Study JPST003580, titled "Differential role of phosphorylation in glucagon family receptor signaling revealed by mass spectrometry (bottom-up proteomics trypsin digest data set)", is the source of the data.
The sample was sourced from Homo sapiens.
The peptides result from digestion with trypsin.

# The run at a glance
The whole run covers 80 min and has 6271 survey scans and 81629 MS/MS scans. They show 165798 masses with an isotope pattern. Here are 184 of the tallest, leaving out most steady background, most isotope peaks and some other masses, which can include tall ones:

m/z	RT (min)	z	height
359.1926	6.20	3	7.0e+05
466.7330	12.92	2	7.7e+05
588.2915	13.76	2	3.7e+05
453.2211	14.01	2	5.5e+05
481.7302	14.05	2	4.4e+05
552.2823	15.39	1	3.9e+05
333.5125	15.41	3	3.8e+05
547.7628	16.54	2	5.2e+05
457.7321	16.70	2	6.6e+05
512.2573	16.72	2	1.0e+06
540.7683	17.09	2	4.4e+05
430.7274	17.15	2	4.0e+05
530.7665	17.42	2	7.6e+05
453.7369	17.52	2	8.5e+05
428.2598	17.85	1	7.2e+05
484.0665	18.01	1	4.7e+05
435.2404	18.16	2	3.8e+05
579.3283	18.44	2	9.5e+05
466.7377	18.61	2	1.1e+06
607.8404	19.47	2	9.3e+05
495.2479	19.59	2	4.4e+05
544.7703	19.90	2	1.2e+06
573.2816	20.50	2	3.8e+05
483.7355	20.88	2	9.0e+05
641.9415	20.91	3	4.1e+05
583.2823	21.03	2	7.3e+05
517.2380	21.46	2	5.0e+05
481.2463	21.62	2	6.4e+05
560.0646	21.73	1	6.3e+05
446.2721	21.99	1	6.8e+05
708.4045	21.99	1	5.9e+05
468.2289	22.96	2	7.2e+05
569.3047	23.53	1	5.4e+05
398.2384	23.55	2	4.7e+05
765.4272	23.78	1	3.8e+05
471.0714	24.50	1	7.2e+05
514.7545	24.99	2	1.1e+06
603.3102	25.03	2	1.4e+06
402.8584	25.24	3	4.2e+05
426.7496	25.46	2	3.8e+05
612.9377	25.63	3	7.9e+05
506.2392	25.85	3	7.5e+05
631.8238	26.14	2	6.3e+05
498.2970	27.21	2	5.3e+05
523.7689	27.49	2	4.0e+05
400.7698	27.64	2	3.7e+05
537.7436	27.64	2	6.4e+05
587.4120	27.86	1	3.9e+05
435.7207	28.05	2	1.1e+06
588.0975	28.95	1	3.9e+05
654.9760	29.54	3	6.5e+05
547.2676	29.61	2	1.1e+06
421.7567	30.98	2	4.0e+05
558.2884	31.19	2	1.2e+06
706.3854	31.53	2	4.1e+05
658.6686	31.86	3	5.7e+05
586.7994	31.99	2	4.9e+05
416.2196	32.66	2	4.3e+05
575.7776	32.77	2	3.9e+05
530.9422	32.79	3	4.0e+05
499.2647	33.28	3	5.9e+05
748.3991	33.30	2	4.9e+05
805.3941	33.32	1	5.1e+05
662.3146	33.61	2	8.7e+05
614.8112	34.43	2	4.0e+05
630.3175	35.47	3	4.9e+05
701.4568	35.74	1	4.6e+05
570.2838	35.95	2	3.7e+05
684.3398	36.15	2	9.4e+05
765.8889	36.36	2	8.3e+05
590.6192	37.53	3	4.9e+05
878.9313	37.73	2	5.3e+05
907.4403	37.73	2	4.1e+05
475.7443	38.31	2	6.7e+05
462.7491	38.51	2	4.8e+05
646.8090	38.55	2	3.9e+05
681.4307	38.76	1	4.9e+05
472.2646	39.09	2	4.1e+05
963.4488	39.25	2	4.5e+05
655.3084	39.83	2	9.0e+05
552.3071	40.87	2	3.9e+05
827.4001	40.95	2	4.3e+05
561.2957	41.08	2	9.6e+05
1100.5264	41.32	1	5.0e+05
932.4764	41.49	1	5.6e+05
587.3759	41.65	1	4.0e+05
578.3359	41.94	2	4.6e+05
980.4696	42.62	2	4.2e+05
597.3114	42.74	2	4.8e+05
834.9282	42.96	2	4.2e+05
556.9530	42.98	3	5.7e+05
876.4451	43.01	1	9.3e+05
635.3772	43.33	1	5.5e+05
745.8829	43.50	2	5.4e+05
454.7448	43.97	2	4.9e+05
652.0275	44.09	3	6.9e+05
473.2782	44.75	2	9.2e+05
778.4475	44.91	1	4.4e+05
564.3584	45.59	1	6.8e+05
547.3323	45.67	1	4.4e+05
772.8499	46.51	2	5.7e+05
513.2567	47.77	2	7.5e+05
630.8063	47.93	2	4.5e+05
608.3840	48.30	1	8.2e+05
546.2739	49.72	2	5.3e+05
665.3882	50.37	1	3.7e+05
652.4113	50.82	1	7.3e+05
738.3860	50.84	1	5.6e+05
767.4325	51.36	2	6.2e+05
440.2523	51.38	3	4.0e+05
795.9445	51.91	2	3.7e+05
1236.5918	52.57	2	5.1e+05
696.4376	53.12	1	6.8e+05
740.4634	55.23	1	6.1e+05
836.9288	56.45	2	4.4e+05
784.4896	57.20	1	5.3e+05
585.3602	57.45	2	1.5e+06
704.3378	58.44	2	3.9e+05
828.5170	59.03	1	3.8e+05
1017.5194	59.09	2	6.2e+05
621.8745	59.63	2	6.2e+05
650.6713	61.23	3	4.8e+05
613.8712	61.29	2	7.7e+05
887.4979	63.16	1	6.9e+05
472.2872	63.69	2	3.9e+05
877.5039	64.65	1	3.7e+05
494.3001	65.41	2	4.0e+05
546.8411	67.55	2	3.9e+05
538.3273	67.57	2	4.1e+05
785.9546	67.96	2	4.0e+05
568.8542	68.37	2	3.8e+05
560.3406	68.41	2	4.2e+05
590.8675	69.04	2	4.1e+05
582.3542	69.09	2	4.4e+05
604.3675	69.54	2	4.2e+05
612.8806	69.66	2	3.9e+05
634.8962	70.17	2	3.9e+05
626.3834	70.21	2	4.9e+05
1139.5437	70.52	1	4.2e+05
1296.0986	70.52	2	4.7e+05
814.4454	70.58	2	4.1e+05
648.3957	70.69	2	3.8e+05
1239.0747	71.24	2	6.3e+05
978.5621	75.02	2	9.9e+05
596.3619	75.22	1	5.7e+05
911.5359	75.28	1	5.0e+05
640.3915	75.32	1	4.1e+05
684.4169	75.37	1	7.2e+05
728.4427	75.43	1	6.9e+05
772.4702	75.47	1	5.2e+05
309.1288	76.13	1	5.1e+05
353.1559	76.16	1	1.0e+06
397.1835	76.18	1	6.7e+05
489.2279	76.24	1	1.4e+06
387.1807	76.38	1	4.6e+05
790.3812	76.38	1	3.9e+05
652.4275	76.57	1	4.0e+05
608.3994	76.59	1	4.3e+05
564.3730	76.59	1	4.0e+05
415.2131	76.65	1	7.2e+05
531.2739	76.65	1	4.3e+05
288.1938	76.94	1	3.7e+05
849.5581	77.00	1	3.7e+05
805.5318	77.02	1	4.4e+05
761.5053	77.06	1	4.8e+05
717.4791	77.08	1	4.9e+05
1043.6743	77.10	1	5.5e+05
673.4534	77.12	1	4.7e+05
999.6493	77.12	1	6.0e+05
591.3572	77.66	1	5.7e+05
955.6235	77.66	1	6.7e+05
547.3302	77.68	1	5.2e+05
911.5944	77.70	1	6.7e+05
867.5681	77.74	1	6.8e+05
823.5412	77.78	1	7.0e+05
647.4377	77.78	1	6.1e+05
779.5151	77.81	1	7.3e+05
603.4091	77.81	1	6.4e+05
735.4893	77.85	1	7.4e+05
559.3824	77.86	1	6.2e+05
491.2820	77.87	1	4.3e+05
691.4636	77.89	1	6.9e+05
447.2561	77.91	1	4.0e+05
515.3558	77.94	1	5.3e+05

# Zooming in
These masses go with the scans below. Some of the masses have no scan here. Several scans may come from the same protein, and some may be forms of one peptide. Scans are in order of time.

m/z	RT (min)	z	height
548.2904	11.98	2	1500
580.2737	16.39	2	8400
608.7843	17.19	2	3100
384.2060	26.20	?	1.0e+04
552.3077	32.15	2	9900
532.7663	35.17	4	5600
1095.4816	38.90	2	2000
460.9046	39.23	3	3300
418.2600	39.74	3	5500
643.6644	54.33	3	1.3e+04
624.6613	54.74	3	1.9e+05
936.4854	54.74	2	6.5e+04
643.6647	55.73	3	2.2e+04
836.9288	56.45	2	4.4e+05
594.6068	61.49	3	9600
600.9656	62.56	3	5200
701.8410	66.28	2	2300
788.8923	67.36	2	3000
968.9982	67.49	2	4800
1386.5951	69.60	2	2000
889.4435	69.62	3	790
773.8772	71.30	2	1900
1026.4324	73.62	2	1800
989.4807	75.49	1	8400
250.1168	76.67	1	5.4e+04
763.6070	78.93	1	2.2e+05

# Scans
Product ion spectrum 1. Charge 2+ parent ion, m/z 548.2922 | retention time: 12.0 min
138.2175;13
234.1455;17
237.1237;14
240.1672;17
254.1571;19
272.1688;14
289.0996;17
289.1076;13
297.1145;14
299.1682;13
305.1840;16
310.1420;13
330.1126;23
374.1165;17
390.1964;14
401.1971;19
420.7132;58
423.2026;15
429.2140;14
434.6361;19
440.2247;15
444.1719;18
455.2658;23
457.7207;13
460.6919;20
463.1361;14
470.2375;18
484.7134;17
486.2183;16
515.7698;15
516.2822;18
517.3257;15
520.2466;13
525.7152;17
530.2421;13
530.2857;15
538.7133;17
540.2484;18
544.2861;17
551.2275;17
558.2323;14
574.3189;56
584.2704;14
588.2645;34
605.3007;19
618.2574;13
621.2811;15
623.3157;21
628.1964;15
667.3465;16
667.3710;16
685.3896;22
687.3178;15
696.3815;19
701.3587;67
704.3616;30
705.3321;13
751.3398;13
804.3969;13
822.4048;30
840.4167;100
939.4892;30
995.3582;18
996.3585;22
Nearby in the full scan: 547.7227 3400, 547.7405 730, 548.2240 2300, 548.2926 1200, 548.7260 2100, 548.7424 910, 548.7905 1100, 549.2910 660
Identified fragments: 234.1455 [y2 +SK], 305.1840 [y3 +A], 574.3189 [y6 +TPA], 840.4167 [y8 +HE], 420.7132 [y8(2+)], 939.4892 [y9 +V], 623.3157 [b5], 455.2658 [y5-H2O], 822.4048 [y8-H2O], 605.3007 [b5-H2O]
Proposed peptides:
1. [Carbamidomethyl]-VVHETPAASK (0.85)
2. none of these (0.15)
From: BTB/POZ domain-containing protein 1 (BTBD1, Q9H0C5)

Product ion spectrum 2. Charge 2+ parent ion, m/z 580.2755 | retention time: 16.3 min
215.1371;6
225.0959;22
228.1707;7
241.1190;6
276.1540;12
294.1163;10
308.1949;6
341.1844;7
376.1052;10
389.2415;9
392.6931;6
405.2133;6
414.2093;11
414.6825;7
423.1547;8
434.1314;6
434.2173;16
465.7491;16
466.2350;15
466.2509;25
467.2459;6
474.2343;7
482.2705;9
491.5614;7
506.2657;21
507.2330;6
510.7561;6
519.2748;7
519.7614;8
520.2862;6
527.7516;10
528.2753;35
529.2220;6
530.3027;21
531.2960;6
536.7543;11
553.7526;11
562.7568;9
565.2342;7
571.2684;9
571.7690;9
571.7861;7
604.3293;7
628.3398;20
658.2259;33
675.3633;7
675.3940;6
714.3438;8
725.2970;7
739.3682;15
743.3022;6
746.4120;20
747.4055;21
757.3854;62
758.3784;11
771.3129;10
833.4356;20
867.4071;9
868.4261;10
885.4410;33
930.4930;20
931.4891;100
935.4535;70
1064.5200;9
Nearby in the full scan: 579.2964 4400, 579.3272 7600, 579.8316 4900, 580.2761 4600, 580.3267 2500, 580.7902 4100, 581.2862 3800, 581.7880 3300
Identified fragments: 276.1540 [y2 +EK], 389.2415 [y3 +I], 935.4535 [y8], 536.7543 [y9(2+) +H], 225.0959 [b2 +SH], 658.2259 [b6], 771.3129 [b7 +I], 527.7516 [y9-H2O(2+)], 294.1163 [b3-H2O], 423.1547 [b4-H2O], 571.2684 [parent-H2O(2+)], 571.7690 [parent-NH3(2+)], 434.1314 [int(SEC[Carbamidomethyl]G)]
Proposed peptides:
1. SHSEC[Carbamidomethyl]GIIEK (0.99)
From: Probable ATP-dependent RNA helicase DDX20 (DDX20, Q9UHI6)
Probably mixed in: VKPSAASIDAAK/2 at m/z 579.33, with 228.1707 [b2], 604.3293 [y6], 675.3633 [y7], 833.4356 [y9], 930.4930 [y10]

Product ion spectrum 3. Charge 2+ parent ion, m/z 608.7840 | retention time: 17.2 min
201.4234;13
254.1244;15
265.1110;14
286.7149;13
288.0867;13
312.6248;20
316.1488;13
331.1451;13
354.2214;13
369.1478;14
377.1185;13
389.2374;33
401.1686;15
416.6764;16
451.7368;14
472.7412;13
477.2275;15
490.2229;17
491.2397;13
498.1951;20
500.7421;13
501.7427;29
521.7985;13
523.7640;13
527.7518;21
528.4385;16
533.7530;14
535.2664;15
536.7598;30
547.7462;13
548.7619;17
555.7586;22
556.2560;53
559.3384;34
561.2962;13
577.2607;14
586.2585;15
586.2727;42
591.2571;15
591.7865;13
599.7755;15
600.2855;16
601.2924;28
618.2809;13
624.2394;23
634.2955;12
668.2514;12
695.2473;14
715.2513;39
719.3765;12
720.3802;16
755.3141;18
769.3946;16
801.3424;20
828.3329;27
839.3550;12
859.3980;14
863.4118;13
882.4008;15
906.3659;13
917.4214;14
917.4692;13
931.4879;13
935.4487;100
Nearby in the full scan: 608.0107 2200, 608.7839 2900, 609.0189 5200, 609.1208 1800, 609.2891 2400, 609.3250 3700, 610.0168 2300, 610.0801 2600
Compared with scan 2, this peptide measures about 57.02 Da heavier. Shared peaks include scan 2's y3, y8 and y9(2+). Shifted by that mass: scan 2's b6 to 715.2513, b7 to 828.3329.
Identified fragments: 389.2374 [y3 +IEK], 559.3384 [y5 +GI], 719.3765 [y6 +C[Carbamidomethyl]], 935.4487 [y8 +SE], 536.7598 [y9(2+) +H], 369.1478 [b3 +[Carbamidomethyl]-SHS], 498.1951 [b4 +E], 715.2513 [b6 +C[Carbamidomethyl]G], 828.3329 [b7 +I], 527.7518 [y9-H2O(2+)], 254.1244 [a2], 599.7755 [parent-H2O(2+)], 331.1451 [int(C[Carbamidomethyl]GI)]
Proposed peptides:
1. [Carbamidomethyl]-SHSEC[Carbamidomethyl]GIIEK (0.85)
2. none of these (0.15)
From: Probable ATP-dependent RNA helicase DDX20 (DDX20, Q9UHI6)

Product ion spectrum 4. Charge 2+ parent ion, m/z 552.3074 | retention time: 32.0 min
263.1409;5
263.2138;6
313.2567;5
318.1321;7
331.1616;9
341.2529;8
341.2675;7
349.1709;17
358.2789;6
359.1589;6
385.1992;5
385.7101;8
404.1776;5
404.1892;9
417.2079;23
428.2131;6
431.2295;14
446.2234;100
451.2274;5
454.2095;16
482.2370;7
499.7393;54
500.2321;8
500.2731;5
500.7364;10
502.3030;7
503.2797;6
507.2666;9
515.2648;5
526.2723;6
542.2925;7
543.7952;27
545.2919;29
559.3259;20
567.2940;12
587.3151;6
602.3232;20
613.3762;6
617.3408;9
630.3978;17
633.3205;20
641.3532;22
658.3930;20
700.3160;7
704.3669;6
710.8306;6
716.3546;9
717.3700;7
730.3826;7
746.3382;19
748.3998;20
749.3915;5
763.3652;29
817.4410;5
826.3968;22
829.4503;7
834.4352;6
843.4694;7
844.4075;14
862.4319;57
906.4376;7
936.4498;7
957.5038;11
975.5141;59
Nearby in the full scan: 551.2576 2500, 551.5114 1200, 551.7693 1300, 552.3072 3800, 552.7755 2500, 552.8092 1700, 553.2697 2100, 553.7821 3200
Identified fragments: 349.1709 [y3 +SDK], 446.2234 [y4 +P], 545.2919 [y5 +V], 763.3652 [y6 +W[Dioxidation]], 862.4319 [y7 +V], 975.5141 [y8 +L], 341.2529 [b3 +KLV], 559.3259 [b4 +W[Dioxidation]], 658.3930 [b5 +V], 957.5038 [b8 +PSD], 331.1616 [y3-H2O], 428.2131 [y4-H2O], 746.3382 [y6-NH3], 542.2925 [b4-NH3], 313.2567 [a3], 630.3978 [a5], 543.7952 [parent-NH3(2+)], 431.2295 [int(LVW[Dioxidation])]
Proposed peptides:
1. KLVW[Dioxidation]VPSDK (0.90)
From: Myosin-9 (MYH9, P35579)

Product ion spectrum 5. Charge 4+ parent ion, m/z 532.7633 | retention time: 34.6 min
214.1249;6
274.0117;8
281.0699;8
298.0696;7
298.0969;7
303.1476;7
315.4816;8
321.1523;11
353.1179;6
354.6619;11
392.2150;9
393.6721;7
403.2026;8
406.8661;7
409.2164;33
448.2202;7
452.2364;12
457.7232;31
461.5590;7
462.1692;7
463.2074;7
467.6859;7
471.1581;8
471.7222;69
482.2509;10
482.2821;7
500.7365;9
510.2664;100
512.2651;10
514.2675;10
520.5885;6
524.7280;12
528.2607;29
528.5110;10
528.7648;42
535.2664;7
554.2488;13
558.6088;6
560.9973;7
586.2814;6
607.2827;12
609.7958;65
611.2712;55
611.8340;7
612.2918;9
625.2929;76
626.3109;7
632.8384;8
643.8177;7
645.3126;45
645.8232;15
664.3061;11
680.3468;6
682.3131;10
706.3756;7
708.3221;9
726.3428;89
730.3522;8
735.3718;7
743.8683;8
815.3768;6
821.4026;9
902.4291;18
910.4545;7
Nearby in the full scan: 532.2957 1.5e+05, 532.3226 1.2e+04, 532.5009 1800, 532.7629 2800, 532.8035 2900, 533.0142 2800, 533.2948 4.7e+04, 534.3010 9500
Identified fragments: 409.2164 [y3 +AYR], 510.2664 [y4 +T], 625.2929 [y5 +D], 726.3428 [y6 +T], 910.4545 [y8 +AI], 611.2712 [b4], 708.3221 [b5 +P], 354.6619 [b5(2+)], 471.7222 [b7(2+) +PH], 528.2607 [b8(2+) +I], 609.7958 [b9(2+) +Y], 406.8661 [b9(3+)], 645.3126 [b10(2+) +A], 321.1523 [y2-NH3], 607.2827 [y5-H2O], 821.4026 [y7-H2O], 463.2074 [b3-NH3], 743.8683 [b12-NH3(2+)], 452.2364 [a3], 528.5110 [parent-NH3(4+)]
Proposed peptides:
1. [Carbamidomethyl]-RHEMPPHIYAITDTAYR (0.30)
2. RH[Carbamidomethyl]EMPPHIYAITDTAYR (0.25)
3. RHE[Carbamidomethyl]MPPHIYAITDTAYR (0.10)
4. RHEMPPH[Carbamidomethyl]IYAITDTAYR (0.05)
5. none of these (0.30)
The peaks do not settle the modification site.
From: Myosin-9 (MYH9, P35579), if the peptide is right

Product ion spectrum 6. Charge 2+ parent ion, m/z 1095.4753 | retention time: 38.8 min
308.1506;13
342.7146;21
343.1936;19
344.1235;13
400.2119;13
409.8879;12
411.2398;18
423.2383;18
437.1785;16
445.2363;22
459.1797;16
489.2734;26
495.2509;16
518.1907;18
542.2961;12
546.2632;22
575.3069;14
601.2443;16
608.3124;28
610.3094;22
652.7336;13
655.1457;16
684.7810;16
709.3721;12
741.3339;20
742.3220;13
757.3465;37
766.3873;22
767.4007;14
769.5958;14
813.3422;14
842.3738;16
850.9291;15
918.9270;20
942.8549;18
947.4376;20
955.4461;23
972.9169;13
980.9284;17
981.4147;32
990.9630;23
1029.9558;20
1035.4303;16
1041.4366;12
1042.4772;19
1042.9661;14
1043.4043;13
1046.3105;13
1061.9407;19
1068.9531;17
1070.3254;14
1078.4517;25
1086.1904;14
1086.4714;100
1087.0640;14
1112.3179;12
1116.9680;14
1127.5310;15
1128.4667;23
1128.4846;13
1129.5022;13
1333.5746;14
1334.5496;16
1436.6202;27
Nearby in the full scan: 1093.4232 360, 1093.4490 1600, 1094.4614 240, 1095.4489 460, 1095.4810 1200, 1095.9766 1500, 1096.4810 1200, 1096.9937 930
Identified fragments: 423.2383 [y3 +TFR], 608.3124 [y5 +AN], 709.3721 [y6 +T], 766.3873 [y7 +G], 1041.4366 [y9 +C[Carbamidomethyl]D], 1128.4667 [y10 +S], 980.9284 [y18(2+)], 343.1936 [b3 +QTL], 400.2119 [b4 +G], 757.3465 [b7 +QND], 1086.4714 [parent-H2O(2+)], 459.1797 [int(QNDT)]
Proposed peptides:
1. QTLGQNDTGFSC[Carbamidomethyl]DGTANTFR (0.98)
From: BTB/POZ domain-containing protein 1 (BTBD1, Q9H0C5)

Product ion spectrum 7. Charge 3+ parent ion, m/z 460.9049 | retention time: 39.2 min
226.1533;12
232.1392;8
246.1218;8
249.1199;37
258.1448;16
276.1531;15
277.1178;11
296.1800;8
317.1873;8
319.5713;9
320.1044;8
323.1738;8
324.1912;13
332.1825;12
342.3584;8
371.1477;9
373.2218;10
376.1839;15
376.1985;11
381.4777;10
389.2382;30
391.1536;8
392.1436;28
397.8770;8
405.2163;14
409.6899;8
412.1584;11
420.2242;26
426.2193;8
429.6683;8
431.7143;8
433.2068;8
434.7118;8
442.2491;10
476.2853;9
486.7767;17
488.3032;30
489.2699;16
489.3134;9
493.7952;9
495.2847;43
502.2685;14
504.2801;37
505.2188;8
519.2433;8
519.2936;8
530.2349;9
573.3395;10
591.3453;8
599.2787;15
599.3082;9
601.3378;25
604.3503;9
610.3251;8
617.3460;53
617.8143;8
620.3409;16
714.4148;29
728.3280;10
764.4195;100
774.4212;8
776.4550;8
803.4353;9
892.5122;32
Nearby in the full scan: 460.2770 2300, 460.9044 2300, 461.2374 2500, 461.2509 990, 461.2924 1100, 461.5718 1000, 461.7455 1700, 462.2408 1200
Identified fragments: 276.1531 [y2 +EK], 389.2382 [y3 +I], 488.3032 [y4 +V], 617.3460 [y5 +E], 764.4195 [y6 +F], 892.5122 [y7 +K], 495.2847 [y8(2+) +P], 277.1178 [b2 +FE], 392.1436 [b3 +D], 258.1448 [y2-H2O], 486.7767 [y8-NH3(2+)], 599.2787 [b5-H2O], 249.1199 [a2], 226.1533 [int(PK)], 373.2218 [int(PKF)], 376.1839 [int(FEV)], 489.2699 [int(FEVI)], 504.2801 [int(KFEV)], 714.4148 [int(PKFEVI)]
Proposed peptides:
1. FEDPKFEVIEK (0.99)
From: ATP synthase peripheral stalk subunit F6, mitochondrial (ATP5PF, P18859)

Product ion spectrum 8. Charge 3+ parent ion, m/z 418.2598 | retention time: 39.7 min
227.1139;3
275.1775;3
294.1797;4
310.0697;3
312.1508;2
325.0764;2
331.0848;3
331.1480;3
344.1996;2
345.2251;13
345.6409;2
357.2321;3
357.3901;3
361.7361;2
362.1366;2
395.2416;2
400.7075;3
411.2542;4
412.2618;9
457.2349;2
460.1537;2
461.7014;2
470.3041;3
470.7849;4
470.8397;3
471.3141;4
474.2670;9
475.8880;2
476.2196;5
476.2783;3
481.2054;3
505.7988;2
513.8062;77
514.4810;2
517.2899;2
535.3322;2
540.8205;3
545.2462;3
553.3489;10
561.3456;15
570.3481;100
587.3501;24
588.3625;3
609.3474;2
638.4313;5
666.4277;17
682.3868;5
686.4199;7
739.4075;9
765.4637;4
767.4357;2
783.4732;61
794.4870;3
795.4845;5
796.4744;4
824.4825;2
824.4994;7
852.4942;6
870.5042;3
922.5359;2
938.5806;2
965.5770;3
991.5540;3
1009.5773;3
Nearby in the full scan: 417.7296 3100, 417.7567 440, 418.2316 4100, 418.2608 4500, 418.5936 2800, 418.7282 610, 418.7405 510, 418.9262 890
Identified fragments: 345.2251 [y3 +GLR], 474.2670 [y4 +E], 587.3501 [y5 +L], 294.1797 [y5(2+)], 686.4199 [y6 +V], 783.4732 [y7 +P], 513.8062 [y9(2+) +SR], 570.3481 [y10(2+) +L], 470.3041 [b4], 666.4277 [b6 +PV], 965.5770 [b9 +LEG], 765.4637 [y7-H2O], 1009.5773 [y9-NH3], 561.3456 [y10-H2O(2+)], 275.1775 [b5-H2O(2+)], 638.4313 [a6], 412.2618 [parent-H2O(3+)]
Proposed peptides:
1. LLSRPVLEGLR (0.99)
From: Probable ATP-dependent RNA helicase DDX20 (DDX20, Q9UHI6)

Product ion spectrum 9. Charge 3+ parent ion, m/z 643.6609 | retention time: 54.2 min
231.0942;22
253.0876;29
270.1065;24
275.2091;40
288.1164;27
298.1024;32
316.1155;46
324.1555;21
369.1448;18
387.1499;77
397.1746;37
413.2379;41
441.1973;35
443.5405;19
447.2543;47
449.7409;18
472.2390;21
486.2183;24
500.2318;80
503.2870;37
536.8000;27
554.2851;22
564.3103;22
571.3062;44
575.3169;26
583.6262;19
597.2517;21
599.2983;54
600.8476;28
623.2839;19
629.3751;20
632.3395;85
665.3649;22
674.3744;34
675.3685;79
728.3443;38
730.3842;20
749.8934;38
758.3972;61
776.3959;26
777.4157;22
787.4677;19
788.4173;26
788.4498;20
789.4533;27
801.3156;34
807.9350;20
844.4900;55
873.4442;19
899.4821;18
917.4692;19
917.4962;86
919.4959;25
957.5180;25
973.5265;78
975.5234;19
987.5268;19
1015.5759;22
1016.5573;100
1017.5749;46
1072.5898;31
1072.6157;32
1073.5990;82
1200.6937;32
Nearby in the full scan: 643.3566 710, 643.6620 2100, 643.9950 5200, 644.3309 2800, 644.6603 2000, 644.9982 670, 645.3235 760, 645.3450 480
Identified fragments: 275.2091 [y2 +KK], 575.3169 [y5 +ENG], 674.3744 [y6 +V], 787.4677 [y7 +L], 1015.5759 [y9 +VE], 316.1155 [b2 +[Carbamidomethyl]-EE], 801.3156 [b7], 899.4821 [y8-NH3], 298.1024 [b2-H2O], 397.1746 [b3-H2O], 288.1164 [a2]
Proposed peptides:
1. [Carbamidomethyl]-EEVGEEAIVELVENGKK (0.20)
2. EEVGEEAIVELVENGK[Carbamidomethyl]K (0.05)
3. none of these (0.75)
The peaks do not settle the modification site.
From: Myosin-9 (MYH9, P35579), if the peptide is right

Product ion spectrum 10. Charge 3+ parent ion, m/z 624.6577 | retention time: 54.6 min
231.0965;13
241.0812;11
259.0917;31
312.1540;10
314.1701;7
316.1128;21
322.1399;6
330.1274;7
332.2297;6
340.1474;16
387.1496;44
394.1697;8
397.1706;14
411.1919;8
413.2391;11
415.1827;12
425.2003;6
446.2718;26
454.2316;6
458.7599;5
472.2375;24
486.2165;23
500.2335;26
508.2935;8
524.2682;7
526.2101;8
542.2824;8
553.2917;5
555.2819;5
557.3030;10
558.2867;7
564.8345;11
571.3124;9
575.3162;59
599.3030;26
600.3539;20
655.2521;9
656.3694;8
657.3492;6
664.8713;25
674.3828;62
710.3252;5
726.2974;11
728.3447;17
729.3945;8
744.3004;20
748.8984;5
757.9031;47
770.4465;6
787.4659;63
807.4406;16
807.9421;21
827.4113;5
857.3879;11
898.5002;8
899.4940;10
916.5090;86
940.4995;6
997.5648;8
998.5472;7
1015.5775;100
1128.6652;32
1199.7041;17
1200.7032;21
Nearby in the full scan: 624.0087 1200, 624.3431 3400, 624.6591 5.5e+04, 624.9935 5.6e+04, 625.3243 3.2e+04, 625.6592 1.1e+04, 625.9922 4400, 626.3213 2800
Identified fragments: 332.2297 [y3 +GKK], 446.2718 [y4 +N], 575.3162 [y5 +E], 674.3828 [y6 +V], 787.4659 [y7 +L], 916.5090 [y8 +E], 458.7599 [y8(2+)], 1015.5775 [y9 +V], 508.2935 [y9(2+)], 1128.6652 [y10 +I], 564.8345 [y10(2+)], 1199.7041 [y11 +A], 600.3539 [y11(2+)], 664.8713 [y12(2+) +E], 729.3945 [y13(2+) +E], 757.9031 [y14(2+) +G], 807.4406 [y15(2+) +V], 259.0917 [b2 +EE], 415.1827 [b4 +VG], 744.3004 [b7 +EEA], 857.3879 [b8 +I], 557.3030 [y5-H2O], 558.2867 [y5-NH3], 656.3694 [y6-H2O], 657.3492 [y6-NH3], 770.4465 [y7-NH3], 898.5002 [y8-H2O], 997.5648 [y9-H2O], 998.5472 [y9-NH3], 748.8984 [y14-H2O(2+)], 241.0812 [b2-H2O], 340.1474 [b3-H2O], 397.1706 [b4-H2O], 526.2101 [b5-H2O], 655.2521 [b6-H2O], 726.2974 [b7-H2O], 231.0965 [a2], 314.1701 [int(EAI)], 316.1128 [int(GEE)], 330.1274 [int(EEA)], 387.1496 [int(GEEA)], 413.2391 [int(EAIV)], 807.9421 [y15(2+) M+1], 1200.7032 [y11 M+1]
Proposed peptides:
1. EEVGEEAIVELVENGKK (0.99)
From: Myosin-9 (MYH9, P35579)

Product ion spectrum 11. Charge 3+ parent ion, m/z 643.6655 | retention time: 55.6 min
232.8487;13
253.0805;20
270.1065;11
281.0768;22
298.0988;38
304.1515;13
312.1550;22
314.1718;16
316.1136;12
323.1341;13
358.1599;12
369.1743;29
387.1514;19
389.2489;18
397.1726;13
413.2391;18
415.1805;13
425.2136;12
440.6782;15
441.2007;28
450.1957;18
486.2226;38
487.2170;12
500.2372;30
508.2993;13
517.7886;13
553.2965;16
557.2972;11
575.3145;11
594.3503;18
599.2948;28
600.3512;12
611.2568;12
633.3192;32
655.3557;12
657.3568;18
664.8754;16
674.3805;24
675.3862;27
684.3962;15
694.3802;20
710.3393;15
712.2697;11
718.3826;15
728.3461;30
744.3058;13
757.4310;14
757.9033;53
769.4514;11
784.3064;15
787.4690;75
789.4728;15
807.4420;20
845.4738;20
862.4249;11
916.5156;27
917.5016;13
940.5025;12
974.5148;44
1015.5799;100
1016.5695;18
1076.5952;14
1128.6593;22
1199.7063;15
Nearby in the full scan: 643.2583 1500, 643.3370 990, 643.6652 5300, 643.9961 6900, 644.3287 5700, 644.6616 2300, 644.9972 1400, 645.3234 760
Compared with scan 10, the neutral mass is about 57.02 Da heavier. The peaks in common include that scan's y9, y9(2+), y10, y11, y11(2+), y12(2+), y14(2+) and y15(2+). Moved by the same mass: that scan's b2 to 316.1136.
Identified fragments: 575.3145 [y5], 674.3805 [y6 +V], 787.4690 [y7 +L], 916.5156 [y8 +E], 1015.5799 [y9 +V], 508.2993 [y9(2+)], 1128.6593 [y10 +I], 1199.7063 [y11 +A], 600.3512 [y11(2+)], 664.8754 [y12(2+) +E], 757.9033 [y14(2+) +GE], 807.4420 [y15(2+) +V], 316.1136 [b2 +[Carbamidomethyl]-EE], 415.1805 [b3 +V], 557.2972 [y5-H2O], 657.3568 [y6-NH3], 769.4514 [y7-H2O], 298.0988 [b2-H2O], 397.1726 [b3-H2O], 712.2697 [b6-H2O], 314.1718 [int(EAI)], 387.1514 [int(GEEA)], 413.2391 [int(EAIV)]
Proposed peptides:
1. [Carbamidomethyl]-EEVGEEAIVELVENGKK (0.50)
2. EE[Carbamidomethyl]VGEEAIVELVENGKK (0.10)
3. E[Carbamidomethyl]EVGEEAIVELVENGKK (0.10)
4. none of these (0.30)
The peaks do not settle the modification site.
From: Myosin-9 (MYH9, P35579), if the peptide is right

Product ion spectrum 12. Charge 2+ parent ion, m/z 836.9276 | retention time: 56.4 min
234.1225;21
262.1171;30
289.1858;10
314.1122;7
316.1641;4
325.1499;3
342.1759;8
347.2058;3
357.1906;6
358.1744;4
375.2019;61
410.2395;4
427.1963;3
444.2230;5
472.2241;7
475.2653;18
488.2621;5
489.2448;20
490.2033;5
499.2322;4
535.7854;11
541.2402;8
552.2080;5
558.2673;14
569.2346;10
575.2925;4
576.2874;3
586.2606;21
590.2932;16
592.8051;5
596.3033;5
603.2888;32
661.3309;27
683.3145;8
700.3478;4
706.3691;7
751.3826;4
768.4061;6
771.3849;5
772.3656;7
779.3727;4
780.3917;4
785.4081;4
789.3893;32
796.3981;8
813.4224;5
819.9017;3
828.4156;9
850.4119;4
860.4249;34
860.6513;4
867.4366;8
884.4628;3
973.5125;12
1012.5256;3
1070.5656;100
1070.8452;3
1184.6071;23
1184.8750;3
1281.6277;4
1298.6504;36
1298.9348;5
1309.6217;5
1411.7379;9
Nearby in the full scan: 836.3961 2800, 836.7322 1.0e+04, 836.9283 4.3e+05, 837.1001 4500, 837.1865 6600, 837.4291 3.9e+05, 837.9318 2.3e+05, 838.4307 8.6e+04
Identified fragments: 289.1858 [y3 +AAK], 475.2653 [y4 +W], 590.2932 [y5 +D], 661.3309 [y6 +A], 789.3893 [y7 +Q], 860.4249 [y8 +A], 973.5125 [y9 +L], 1070.5656 [y10 +P], 535.7854 [y10(2+)], 1184.6071 [y11 +N], 592.8051 [y11(2+)], 1298.6504 [y12 +N], 1411.7379 [y13 +I], 706.3691 [y13(2+)], 262.1171 [b2 +NF], 375.2019 [b3 +I], 489.2448 [b4 +N], 603.2888 [b5 +N], 700.3478 [b6 +P], 813.4224 [b7 +L], 884.4628 [b8 +A], 1012.5256 [b9 +Q], 771.3849 [y7-H2O], 772.3656 [y7-NH3], 1281.6277 [y12-NH3], 357.1906 [b3-H2O], 358.1744 [b3-NH3], 472.2241 [b4-NH3], 586.2606 [b5-NH3], 683.3145 [b6-NH3], 796.3981 [b7-NH3], 867.4366 [b8-NH3], 234.1225 [a2], 347.2058 [a3], 575.2925 [a5], 828.4156 [parent-NH3(2+)], 342.1759 [int(INN)], 410.2395 [int(PLAQ)], 596.3033 [int(PLAQAD)]
Proposed peptides:
1. NFINNPLAQADWAAK (0.99)
From: Myosin-9 (MYH9, P35579)

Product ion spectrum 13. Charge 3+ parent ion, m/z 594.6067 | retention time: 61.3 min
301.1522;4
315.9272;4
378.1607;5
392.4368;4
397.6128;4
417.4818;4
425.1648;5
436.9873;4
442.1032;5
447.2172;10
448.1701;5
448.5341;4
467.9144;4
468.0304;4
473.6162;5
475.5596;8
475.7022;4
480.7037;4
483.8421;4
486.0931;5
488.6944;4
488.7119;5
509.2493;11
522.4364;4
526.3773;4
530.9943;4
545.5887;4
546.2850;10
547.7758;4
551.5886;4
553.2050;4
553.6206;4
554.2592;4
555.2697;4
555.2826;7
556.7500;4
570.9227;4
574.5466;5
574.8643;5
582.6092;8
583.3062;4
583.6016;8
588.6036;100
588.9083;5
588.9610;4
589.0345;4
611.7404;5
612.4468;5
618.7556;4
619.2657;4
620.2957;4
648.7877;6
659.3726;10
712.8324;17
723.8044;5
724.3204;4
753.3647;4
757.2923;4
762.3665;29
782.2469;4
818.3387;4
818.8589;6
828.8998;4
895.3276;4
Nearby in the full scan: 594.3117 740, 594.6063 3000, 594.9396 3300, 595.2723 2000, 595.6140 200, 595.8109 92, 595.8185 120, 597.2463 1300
Identified fragments: 447.2172 [y4], 546.2850 [y5 +V], 659.3726 [y6 +L], 712.8324 [y13(2+)], 762.3665 [y14(2+) +V], 551.5886 [y15(3+) +E], 782.2469 [b7], 895.3276 [b8 +I], 301.1522 [y3-NH3], 753.3647 [y14-H2O(2+)], 588.6036 [parent-H2O(3+)]
Proposed peptides:
1. EEVGEEAIVELVENGK and a calcium ion in place of two protons (+37.947 Da), position not fixed by the fragments (0.40)
2. none of these (0.60)
From: Myosin-9 (MYH9, P35579), if the peptide is right

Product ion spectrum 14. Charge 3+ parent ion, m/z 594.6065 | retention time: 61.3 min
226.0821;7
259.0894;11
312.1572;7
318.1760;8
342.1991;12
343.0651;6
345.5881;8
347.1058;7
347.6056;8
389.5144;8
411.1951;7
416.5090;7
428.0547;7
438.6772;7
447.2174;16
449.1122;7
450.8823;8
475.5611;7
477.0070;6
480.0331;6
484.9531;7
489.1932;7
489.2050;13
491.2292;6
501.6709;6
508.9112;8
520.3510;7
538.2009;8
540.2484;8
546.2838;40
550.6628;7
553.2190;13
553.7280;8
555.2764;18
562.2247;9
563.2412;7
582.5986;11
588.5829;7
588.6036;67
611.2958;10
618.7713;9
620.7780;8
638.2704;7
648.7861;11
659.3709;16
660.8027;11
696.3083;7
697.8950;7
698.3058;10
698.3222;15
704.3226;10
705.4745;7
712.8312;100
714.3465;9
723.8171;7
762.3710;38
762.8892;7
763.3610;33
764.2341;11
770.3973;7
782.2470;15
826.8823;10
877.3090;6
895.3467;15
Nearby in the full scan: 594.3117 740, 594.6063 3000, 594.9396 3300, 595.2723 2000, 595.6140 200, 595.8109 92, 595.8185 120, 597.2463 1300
Identified fragments: none
Proposed peptides: unidentified

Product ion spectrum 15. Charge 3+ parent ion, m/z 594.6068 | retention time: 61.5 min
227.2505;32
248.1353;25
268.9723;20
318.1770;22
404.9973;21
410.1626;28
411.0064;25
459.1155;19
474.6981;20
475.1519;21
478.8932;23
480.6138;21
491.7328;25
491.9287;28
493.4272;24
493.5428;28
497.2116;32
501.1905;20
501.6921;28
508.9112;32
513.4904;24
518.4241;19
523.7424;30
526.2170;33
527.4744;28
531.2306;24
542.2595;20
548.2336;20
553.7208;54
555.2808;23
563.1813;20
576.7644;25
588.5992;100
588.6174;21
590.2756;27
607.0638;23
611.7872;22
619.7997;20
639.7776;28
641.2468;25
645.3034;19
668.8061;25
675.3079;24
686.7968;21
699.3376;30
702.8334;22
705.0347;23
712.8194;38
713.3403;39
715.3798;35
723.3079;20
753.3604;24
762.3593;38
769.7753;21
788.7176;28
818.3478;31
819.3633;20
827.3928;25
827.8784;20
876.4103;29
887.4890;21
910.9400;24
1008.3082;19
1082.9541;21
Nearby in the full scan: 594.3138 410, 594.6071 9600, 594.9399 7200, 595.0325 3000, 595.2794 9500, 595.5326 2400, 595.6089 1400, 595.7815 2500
Identified fragments: none
Proposed peptides: no peptide assigned

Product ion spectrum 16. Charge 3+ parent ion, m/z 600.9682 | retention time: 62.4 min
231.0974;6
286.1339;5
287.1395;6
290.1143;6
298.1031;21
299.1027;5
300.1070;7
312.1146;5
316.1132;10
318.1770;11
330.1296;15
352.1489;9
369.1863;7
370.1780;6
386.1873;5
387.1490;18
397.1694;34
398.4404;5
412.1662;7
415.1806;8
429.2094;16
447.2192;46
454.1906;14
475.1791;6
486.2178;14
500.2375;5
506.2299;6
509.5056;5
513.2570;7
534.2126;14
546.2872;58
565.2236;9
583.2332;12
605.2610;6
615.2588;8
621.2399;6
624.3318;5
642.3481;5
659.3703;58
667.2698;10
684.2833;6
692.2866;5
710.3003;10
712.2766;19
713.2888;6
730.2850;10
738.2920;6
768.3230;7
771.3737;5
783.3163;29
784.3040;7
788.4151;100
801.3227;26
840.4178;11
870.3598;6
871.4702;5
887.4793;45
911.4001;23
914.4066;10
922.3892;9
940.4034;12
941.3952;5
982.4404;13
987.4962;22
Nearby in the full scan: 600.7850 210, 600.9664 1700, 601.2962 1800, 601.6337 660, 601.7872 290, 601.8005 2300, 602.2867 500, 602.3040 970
Identified fragments: 318.1770 [y3 +NGK], 447.2192 [y4 +E], 546.2872 [y5 +V], 659.3703 [y6 +L], 788.4151 [y7 +E], 887.4793 [y8 +V], 316.1132 [b2 +EE[Carbamidomethyl]], 415.1806 [b3 +V], 730.2850 [b6 +GEE], 801.3227 [b7 +A], 914.4066 [b8 +I], 429.2094 [y4-H2O], 642.3481 [y6-NH3], 298.1031 [b2-H2O], 397.1694 [b3-H2O], 454.1906 [b4-H2O], 583.2332 [b5-H2O], 712.2766 [b6-H2O], 783.3163 [b7-H2O], 330.1296 [int(EEA)], 387.1490 [int(GEEA)]
Proposed peptides:
1. EE[Carbamidomethyl]VGEEAIVELVENGK (0.25)
2. E[Carbamidomethyl]EVGEEAIVELVENGK (0.25)
3. [Carbamidomethyl]-EEVGEEAIVELVENGK (0.20)
4. none of these (0.30)
The peaks do not settle the modification site.
From: Myosin-9 (MYH9, P35579), if the peptide is right

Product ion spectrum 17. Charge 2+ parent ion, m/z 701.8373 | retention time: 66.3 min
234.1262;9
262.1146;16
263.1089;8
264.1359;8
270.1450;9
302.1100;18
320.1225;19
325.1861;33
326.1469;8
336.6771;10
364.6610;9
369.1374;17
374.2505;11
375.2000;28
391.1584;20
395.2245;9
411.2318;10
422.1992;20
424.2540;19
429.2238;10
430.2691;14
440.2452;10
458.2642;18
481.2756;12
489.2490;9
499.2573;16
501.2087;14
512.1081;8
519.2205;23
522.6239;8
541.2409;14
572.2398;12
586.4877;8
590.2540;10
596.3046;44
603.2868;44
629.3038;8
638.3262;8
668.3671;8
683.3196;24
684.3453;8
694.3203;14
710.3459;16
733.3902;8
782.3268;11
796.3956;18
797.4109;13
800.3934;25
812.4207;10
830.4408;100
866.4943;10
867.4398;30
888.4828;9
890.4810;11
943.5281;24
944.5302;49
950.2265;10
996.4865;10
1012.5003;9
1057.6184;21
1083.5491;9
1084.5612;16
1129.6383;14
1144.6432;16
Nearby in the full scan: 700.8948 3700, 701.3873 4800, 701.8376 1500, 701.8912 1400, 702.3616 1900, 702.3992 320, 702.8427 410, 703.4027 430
Compared with scan 12, this peptide measures about 270.18 Da lighter. Recurring here: that scan's b2, b3, b4 and b5. Moved by the same mass: that scan's y6 to 391.1584 (y3 here), y7 to 519.2205 (y4 here), y8 to 590.2540 (y5 here), y10 to 800.3934 (y7 here).
Identified fragments: 320.1225 [y2 +DW], 391.1584 [y3 +A], 519.2205 [y4 +Q], 590.2540 [y5 +A], 800.3934 [y7 +PL], 262.1146 [b2 +NF], 375.2000 [b3 +I], 489.2490 [b4 +N], 603.2868 [b5 +N], 1083.5491 [b10], 302.1100 [y2-H2O], 501.2087 [y4-H2O], 572.2398 [y5-H2O], 683.3196 [b6-NH3], 796.3956 [b7-NH3], 867.4398 [b8-NH3], 234.1262 [a2], 325.1861 [int(NPL)], 326.1469 [int(NNP)], 481.2756 [int(PLAQA)], 596.3046 [int(PLAQAD)]
Proposed peptides:
1. NFINNPLAQADW (0.99)
From: Myosin-9 (MYH9, P35579)

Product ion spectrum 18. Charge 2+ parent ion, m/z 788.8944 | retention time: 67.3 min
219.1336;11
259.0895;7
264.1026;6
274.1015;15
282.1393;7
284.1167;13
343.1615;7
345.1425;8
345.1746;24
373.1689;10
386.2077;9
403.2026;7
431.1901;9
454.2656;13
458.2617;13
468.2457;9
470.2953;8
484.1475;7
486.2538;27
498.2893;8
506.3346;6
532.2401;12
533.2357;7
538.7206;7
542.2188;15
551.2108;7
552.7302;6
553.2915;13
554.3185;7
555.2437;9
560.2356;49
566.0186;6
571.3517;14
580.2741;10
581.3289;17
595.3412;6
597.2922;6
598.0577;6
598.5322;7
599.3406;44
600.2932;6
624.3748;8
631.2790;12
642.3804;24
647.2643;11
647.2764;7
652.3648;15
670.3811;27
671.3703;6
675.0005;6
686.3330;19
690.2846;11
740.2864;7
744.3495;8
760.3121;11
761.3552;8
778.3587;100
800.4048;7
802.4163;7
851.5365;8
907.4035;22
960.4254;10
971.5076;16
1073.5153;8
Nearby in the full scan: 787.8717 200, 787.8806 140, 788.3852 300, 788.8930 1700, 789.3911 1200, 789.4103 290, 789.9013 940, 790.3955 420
Identified fragments: 219.1336 [y2 +SL], 778.3587 [y7], 907.4035 [y8 +E], 274.1015 [b3 +TGD], 373.1689 [b4 +V], 486.2538 [b5 +L], 599.3406 [b6 +L], 670.3811 [b7 +A], 960.4254 [y9-H2O], 1073.5153 [y10-H2O], 468.2457 [b5-H2O], 581.3289 [b6-H2O], 652.3648 [b7-H2O], 345.1746 [a4], 458.2617 [a5], 642.3804 [a7], 431.1901 [int(PADF)], 560.2356 [int(PADFE)], 647.2643 [int(PADFES)]
Proposed peptides:
1. TGDVLLAEPADFESL (0.99)
From: Probable ATP-dependent RNA helicase DDX20 (DDX20, Q9UHI6)

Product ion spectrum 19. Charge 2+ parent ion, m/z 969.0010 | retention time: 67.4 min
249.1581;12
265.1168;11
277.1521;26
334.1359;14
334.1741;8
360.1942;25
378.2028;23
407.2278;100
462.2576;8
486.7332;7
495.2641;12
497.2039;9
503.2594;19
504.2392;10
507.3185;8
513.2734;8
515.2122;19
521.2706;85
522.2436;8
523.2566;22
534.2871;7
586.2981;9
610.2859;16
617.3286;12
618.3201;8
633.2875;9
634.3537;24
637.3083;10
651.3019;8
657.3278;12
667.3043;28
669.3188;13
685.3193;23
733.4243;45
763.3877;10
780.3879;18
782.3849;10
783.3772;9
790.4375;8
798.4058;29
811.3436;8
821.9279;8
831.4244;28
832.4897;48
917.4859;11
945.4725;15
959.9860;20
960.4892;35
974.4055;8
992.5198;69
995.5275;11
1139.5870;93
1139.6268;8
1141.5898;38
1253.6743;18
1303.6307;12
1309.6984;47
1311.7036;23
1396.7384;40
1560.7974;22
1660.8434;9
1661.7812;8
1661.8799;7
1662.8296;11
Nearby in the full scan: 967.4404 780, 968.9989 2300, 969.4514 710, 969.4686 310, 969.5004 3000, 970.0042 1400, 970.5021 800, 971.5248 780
Identified fragments: 407.2278 [y3 +PYK], 521.2706 [y4 +N], 634.3537 [y5 +I], 733.4243 [y6 +V], 832.4897 [y7 +V], 992.5198 [y8 +C[Carbamidomethyl]], 1139.5870 [y9 +F], 1309.6984 [y11 +GL], 1396.7384 [y12 +S], 780.3879 [y13(2+) +Y], 1660.8434 [y14 +T], 277.1521 [b2 +IY], 378.2028 [b3 +T], 685.3193 [b6 +YSG], 798.4058 [b7 +L], 945.4725 [b8 +F], 1303.6307 [b11 +C[Carbamidomethyl]VV], 503.2594 [y4-H2O], 504.2392 [y4-NH3], 617.3286 [y5-NH3], 618.3201 [y10-NH3(2+)], 821.9279 [y14-H2O(2+)], 360.1942 [b3-H2O], 523.2566 [b4-H2O], 610.2859 [b5-H2O], 667.3043 [b6-H2O], 249.1581 [a2], 959.9860 [parent-H2O(2+)], 960.4892 [parent-NH3(2+)], 265.1168 [int(YT)], 515.2122 [int(YTYS)]
Proposed peptides:
1. IYTYSGLFC[Carbamidomethyl]VVINPYK (0.99)
From: Myosin-9 (MYH9, P35579) (or a close relative)

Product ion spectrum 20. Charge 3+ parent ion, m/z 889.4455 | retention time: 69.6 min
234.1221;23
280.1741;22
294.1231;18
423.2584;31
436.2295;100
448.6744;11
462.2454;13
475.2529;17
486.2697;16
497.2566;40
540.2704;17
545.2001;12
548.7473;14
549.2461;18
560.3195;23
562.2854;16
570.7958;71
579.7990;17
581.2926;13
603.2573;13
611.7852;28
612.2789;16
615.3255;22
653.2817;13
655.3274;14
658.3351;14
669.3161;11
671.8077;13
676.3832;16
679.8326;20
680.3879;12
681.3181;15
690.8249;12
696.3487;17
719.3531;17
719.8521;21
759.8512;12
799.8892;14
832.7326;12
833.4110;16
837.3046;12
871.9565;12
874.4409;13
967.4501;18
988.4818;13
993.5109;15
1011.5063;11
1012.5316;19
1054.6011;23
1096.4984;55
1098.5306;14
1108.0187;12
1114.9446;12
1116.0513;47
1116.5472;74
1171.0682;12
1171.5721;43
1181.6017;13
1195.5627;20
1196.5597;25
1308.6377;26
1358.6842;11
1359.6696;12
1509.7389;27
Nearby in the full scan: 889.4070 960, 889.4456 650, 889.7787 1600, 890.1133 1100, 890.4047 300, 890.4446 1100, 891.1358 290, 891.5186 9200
Identified fragments: 423.2584 [y3 +YIK], 560.3195 [y4 +H], 967.4501 [y7 +DYE], 1096.4984 [y8 +E], 548.7473 [y8(2+)], 1195.5627 [y9 +V], 1308.6377 [y10 +L], 719.3531 [y11(2+) +E], 1116.0513 [y18(2+)], 436.2295 [b3 +[Carbamidomethyl]-IHQ], 696.3487 [b5 +PY], 1011.5063 [b8 +TLT], 579.7990 [b9(2+) +F], 615.3255 [b10(2+) +A], 1358.6842 [b11 +E], 679.8326 [b11(2+)], 1171.0682 [y19-H2O(2+)], 1171.5721 [y19-NH3(2+)], 993.5109 [b8-H2O], 497.2566 [b8-H2O(2+)], 570.7958 [b9-H2O(2+)], 280.1741 [a2], 475.2529 [int(PYTL)], 545.2001 [int(DYEH)], 549.2461 [y8(2+) M+1], 719.8521 [y11(2+) M+1], 1116.5472 [y18(2+) M+1], 1196.5597 [y9 M+1]
Proposed peptides:
1. [Carbamidomethyl]-IHQPYTLTFAELVEDYEHYIK (0.35)
2. IH[Carbamidomethyl]QPYTLTFAELVEDYEHYIK (0.25)
3. none of these (0.40)
The peaks do not settle the modification site.
From: Probable ATP-dependent RNA helicase DDX20 (DDX20, Q9UHI6), if the peptide is right

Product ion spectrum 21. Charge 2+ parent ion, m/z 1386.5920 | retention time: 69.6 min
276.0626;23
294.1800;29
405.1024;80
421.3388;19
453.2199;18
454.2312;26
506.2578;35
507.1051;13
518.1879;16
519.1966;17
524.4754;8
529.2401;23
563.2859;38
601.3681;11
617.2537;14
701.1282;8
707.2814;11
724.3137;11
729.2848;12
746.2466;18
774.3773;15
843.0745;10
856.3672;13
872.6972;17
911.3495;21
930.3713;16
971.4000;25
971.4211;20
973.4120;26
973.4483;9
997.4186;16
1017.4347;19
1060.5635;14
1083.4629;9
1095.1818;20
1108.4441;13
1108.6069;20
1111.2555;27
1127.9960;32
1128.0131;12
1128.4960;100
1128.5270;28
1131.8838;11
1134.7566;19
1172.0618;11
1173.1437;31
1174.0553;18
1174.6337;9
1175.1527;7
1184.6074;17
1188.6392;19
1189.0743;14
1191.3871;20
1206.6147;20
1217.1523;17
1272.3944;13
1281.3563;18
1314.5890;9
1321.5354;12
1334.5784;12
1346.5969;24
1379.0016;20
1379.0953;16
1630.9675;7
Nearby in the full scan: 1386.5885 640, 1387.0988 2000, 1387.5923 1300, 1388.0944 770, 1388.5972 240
Identified fragments: 294.1800 [y2 +FK], 506.2578 [y4 +PD], 563.2859 [y5 +G], 1127.9960 [y18(2+)], 276.0626 [b2 +DC[Carbamidomethyl]], 405.1024 [b3 +E], 518.1879 [b4 +I], 729.2848 [b6 +PN], 971.4211 [b8 +EL]
Proposed peptides:
1. DC[Carbamidomethyl]EIPNELPYNDYFEYFGPDFK (0.90)
From: Histone deacetylase 2 (HDAC2, Q92769)

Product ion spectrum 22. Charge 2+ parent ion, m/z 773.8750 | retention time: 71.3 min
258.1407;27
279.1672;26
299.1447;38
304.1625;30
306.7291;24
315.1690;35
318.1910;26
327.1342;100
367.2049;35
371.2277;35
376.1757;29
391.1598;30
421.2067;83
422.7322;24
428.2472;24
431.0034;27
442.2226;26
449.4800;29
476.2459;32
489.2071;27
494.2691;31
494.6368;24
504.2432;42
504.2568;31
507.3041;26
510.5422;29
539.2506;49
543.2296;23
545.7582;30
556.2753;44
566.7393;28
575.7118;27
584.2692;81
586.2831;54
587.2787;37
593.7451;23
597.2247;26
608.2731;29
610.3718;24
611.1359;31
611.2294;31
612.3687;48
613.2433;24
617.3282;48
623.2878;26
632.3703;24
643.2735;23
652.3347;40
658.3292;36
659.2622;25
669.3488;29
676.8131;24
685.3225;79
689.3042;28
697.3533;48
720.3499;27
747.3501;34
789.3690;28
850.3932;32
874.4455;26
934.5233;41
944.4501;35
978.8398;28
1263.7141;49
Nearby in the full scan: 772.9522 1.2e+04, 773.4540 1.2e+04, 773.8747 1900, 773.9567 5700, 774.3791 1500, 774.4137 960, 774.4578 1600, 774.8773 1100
Identified fragments: 279.1672 [y2 +LF], 586.2831 [y5 +YSG], 850.3932 [y7 +YT], 327.1342 [b2 +YY], 584.2692 [b5 +SGL], 697.3533 [b6 +I], 556.2753 [a5]
Proposed peptides:
1. YYSGLIYTYSGLF (0.75)
2. none of these (0.25)
From: Myosin-9 (MYH9, P35579) (or a close relative), if the peptide is right

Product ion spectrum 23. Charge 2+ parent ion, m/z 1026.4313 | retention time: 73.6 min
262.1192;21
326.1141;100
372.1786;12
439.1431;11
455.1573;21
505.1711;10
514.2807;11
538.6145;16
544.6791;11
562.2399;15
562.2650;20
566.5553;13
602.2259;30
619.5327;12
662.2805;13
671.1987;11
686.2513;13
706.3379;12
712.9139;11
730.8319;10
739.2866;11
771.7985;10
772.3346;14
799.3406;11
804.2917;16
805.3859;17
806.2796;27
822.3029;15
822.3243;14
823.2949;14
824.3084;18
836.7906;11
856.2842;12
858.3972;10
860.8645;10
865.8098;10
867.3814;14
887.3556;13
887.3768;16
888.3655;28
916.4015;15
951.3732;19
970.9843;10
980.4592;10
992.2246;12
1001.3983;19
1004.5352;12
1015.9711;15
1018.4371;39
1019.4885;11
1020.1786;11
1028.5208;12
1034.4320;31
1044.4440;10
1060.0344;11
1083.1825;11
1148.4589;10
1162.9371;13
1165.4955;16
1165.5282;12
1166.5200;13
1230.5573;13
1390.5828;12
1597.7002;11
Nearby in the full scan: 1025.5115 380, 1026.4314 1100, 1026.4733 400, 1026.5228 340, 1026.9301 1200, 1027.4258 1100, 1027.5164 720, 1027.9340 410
Identified fragments: 326.1141 [y2 +FC[Carbamidomethyl]], 455.1573 [y3 +E], 602.2259 [y4 +F], 772.3346 [y6 +GL], 887.3556 [y7 +D], 1034.4320 [y8 +F], 1230.5573 [y10 +PV], 1390.5828 [y11 +C[Carbamidomethyl]], 262.1192 [b2 +FN], 662.2805 [b6], 822.3029 [b7 +C[Carbamidomethyl]], 1018.4371 [b9 +PV], 1165.4955 [b10 +F], 1597.7002 [b14], 804.2917 [b7-H2O], 1001.3983 [b9-NH3], 1148.4589 [b10-NH3]
Proposed peptides:
1. FNVGEDC[Carbamidomethyl]PVFDGLFEFC[Carbamidomethyl] (0.99)
From: Histone deacetylase 2 (HDAC2, Q92769) (or a close relative)

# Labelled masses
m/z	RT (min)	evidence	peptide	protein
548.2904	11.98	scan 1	[Carbamidomethyl]-VVHETPAASK	BTBD1
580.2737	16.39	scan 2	SHSEC[Carbamidomethyl]GIIEK	DDX20
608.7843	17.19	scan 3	[Carbamidomethyl]-SHSEC[Carbamidomethyl]GIIEK	DDX20
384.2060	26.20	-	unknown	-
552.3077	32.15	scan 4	KLVW[Dioxidation]VPSDK	MYH9
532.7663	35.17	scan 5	[Carbamidomethyl]-RHEMPPHIYAITDTAYR (only a guess)	MYH9, if the peptide is right
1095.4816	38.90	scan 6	QTLGQNDTGFSC[Carbamidomethyl]DGTANTFR	BTBD1
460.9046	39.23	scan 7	FEDPKFEVIEK	ATP5PF
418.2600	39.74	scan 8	LLSRPVLEGLR	DDX20
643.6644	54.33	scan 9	[Carbamidomethyl]-EEVGEEAIVELVENGKK (only a guess)	MYH9, if the peptide is right
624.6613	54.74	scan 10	EEVGEEAIVELVENGKK	MYH9
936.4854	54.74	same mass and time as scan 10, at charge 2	EEVGEEAIVELVENGKK	MYH9
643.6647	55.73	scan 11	[Carbamidomethyl]-EEVGEEAIVELVENGKK (uncertain)	MYH9, if the peptide is right
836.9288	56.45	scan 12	NFINNPLAQADWAAK	MYH9
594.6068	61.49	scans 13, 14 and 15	EEVGEEAIVELVENGK plus a calcium ion in place of two protons (+37.947 Da), site not determined (only a guess)	MYH9, if the peptide is right
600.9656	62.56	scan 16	EE[Carbamidomethyl]VGEEAIVELVENGK (only a guess)	MYH9, if the peptide is right
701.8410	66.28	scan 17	NFINNPLAQADW	MYH9
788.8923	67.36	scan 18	TGDVLLAEPADFESL	DDX20
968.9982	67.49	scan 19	IYTYSGLFC[Carbamidomethyl]VVINPYK	MYH9 (or a close relative)
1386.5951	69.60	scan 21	DC[Carbamidomethyl]EIPNELPYNDYFEYFGPDFK	HDAC2
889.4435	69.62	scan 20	[Carbamidomethyl]-IHQPYTLTFAELVEDYEHYIK (only a guess)	DDX20, if the peptide is right
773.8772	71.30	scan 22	YYSGLIYTYSGLF (uncertain)	MYH9 (or a close relative), if the peptide is right
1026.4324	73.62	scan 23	FNVGEDC[Carbamidomethyl]PVFDGLFEFC[Carbamidomethyl]	HDAC2 (or a close relative)
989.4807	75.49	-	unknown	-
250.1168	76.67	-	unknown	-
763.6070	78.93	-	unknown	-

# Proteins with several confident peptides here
- Scans 1 and 6: 2 peptides of BTB/POZ domain-containing protein 1 (BTBD1, Q9H0C5). These scans cover residues 389-408 and 444-453 of its 482 residues.
- Scans 2, 3, 8 and 18: 3 peptides of Probable ATP-dependent RNA helicase DDX20 (DDX20, Q9UHI6). These scans cover residues 53-78 and 520-529 of its 824 residues. Scan 20 may belong here too.
- Scans 4, 10, 12, 17 and 19: 5 peptides of Myosin-9 (MYH9, P35579). These scans cover residues 15-38, 48-64 and 110-125 of its 1960 residues. 1 of the peptides could also come from a close relative. Scans 5, 9, 11, 13, 16 and 22 may belong here too.
- Scans 21 and 23: 2 peptides of Histone deacetylase 2 (HDAC2, Q92769). These scans cover residues 95-111 and 322-343 of its 488 residues. 1 of the peptides could also come from a close relative.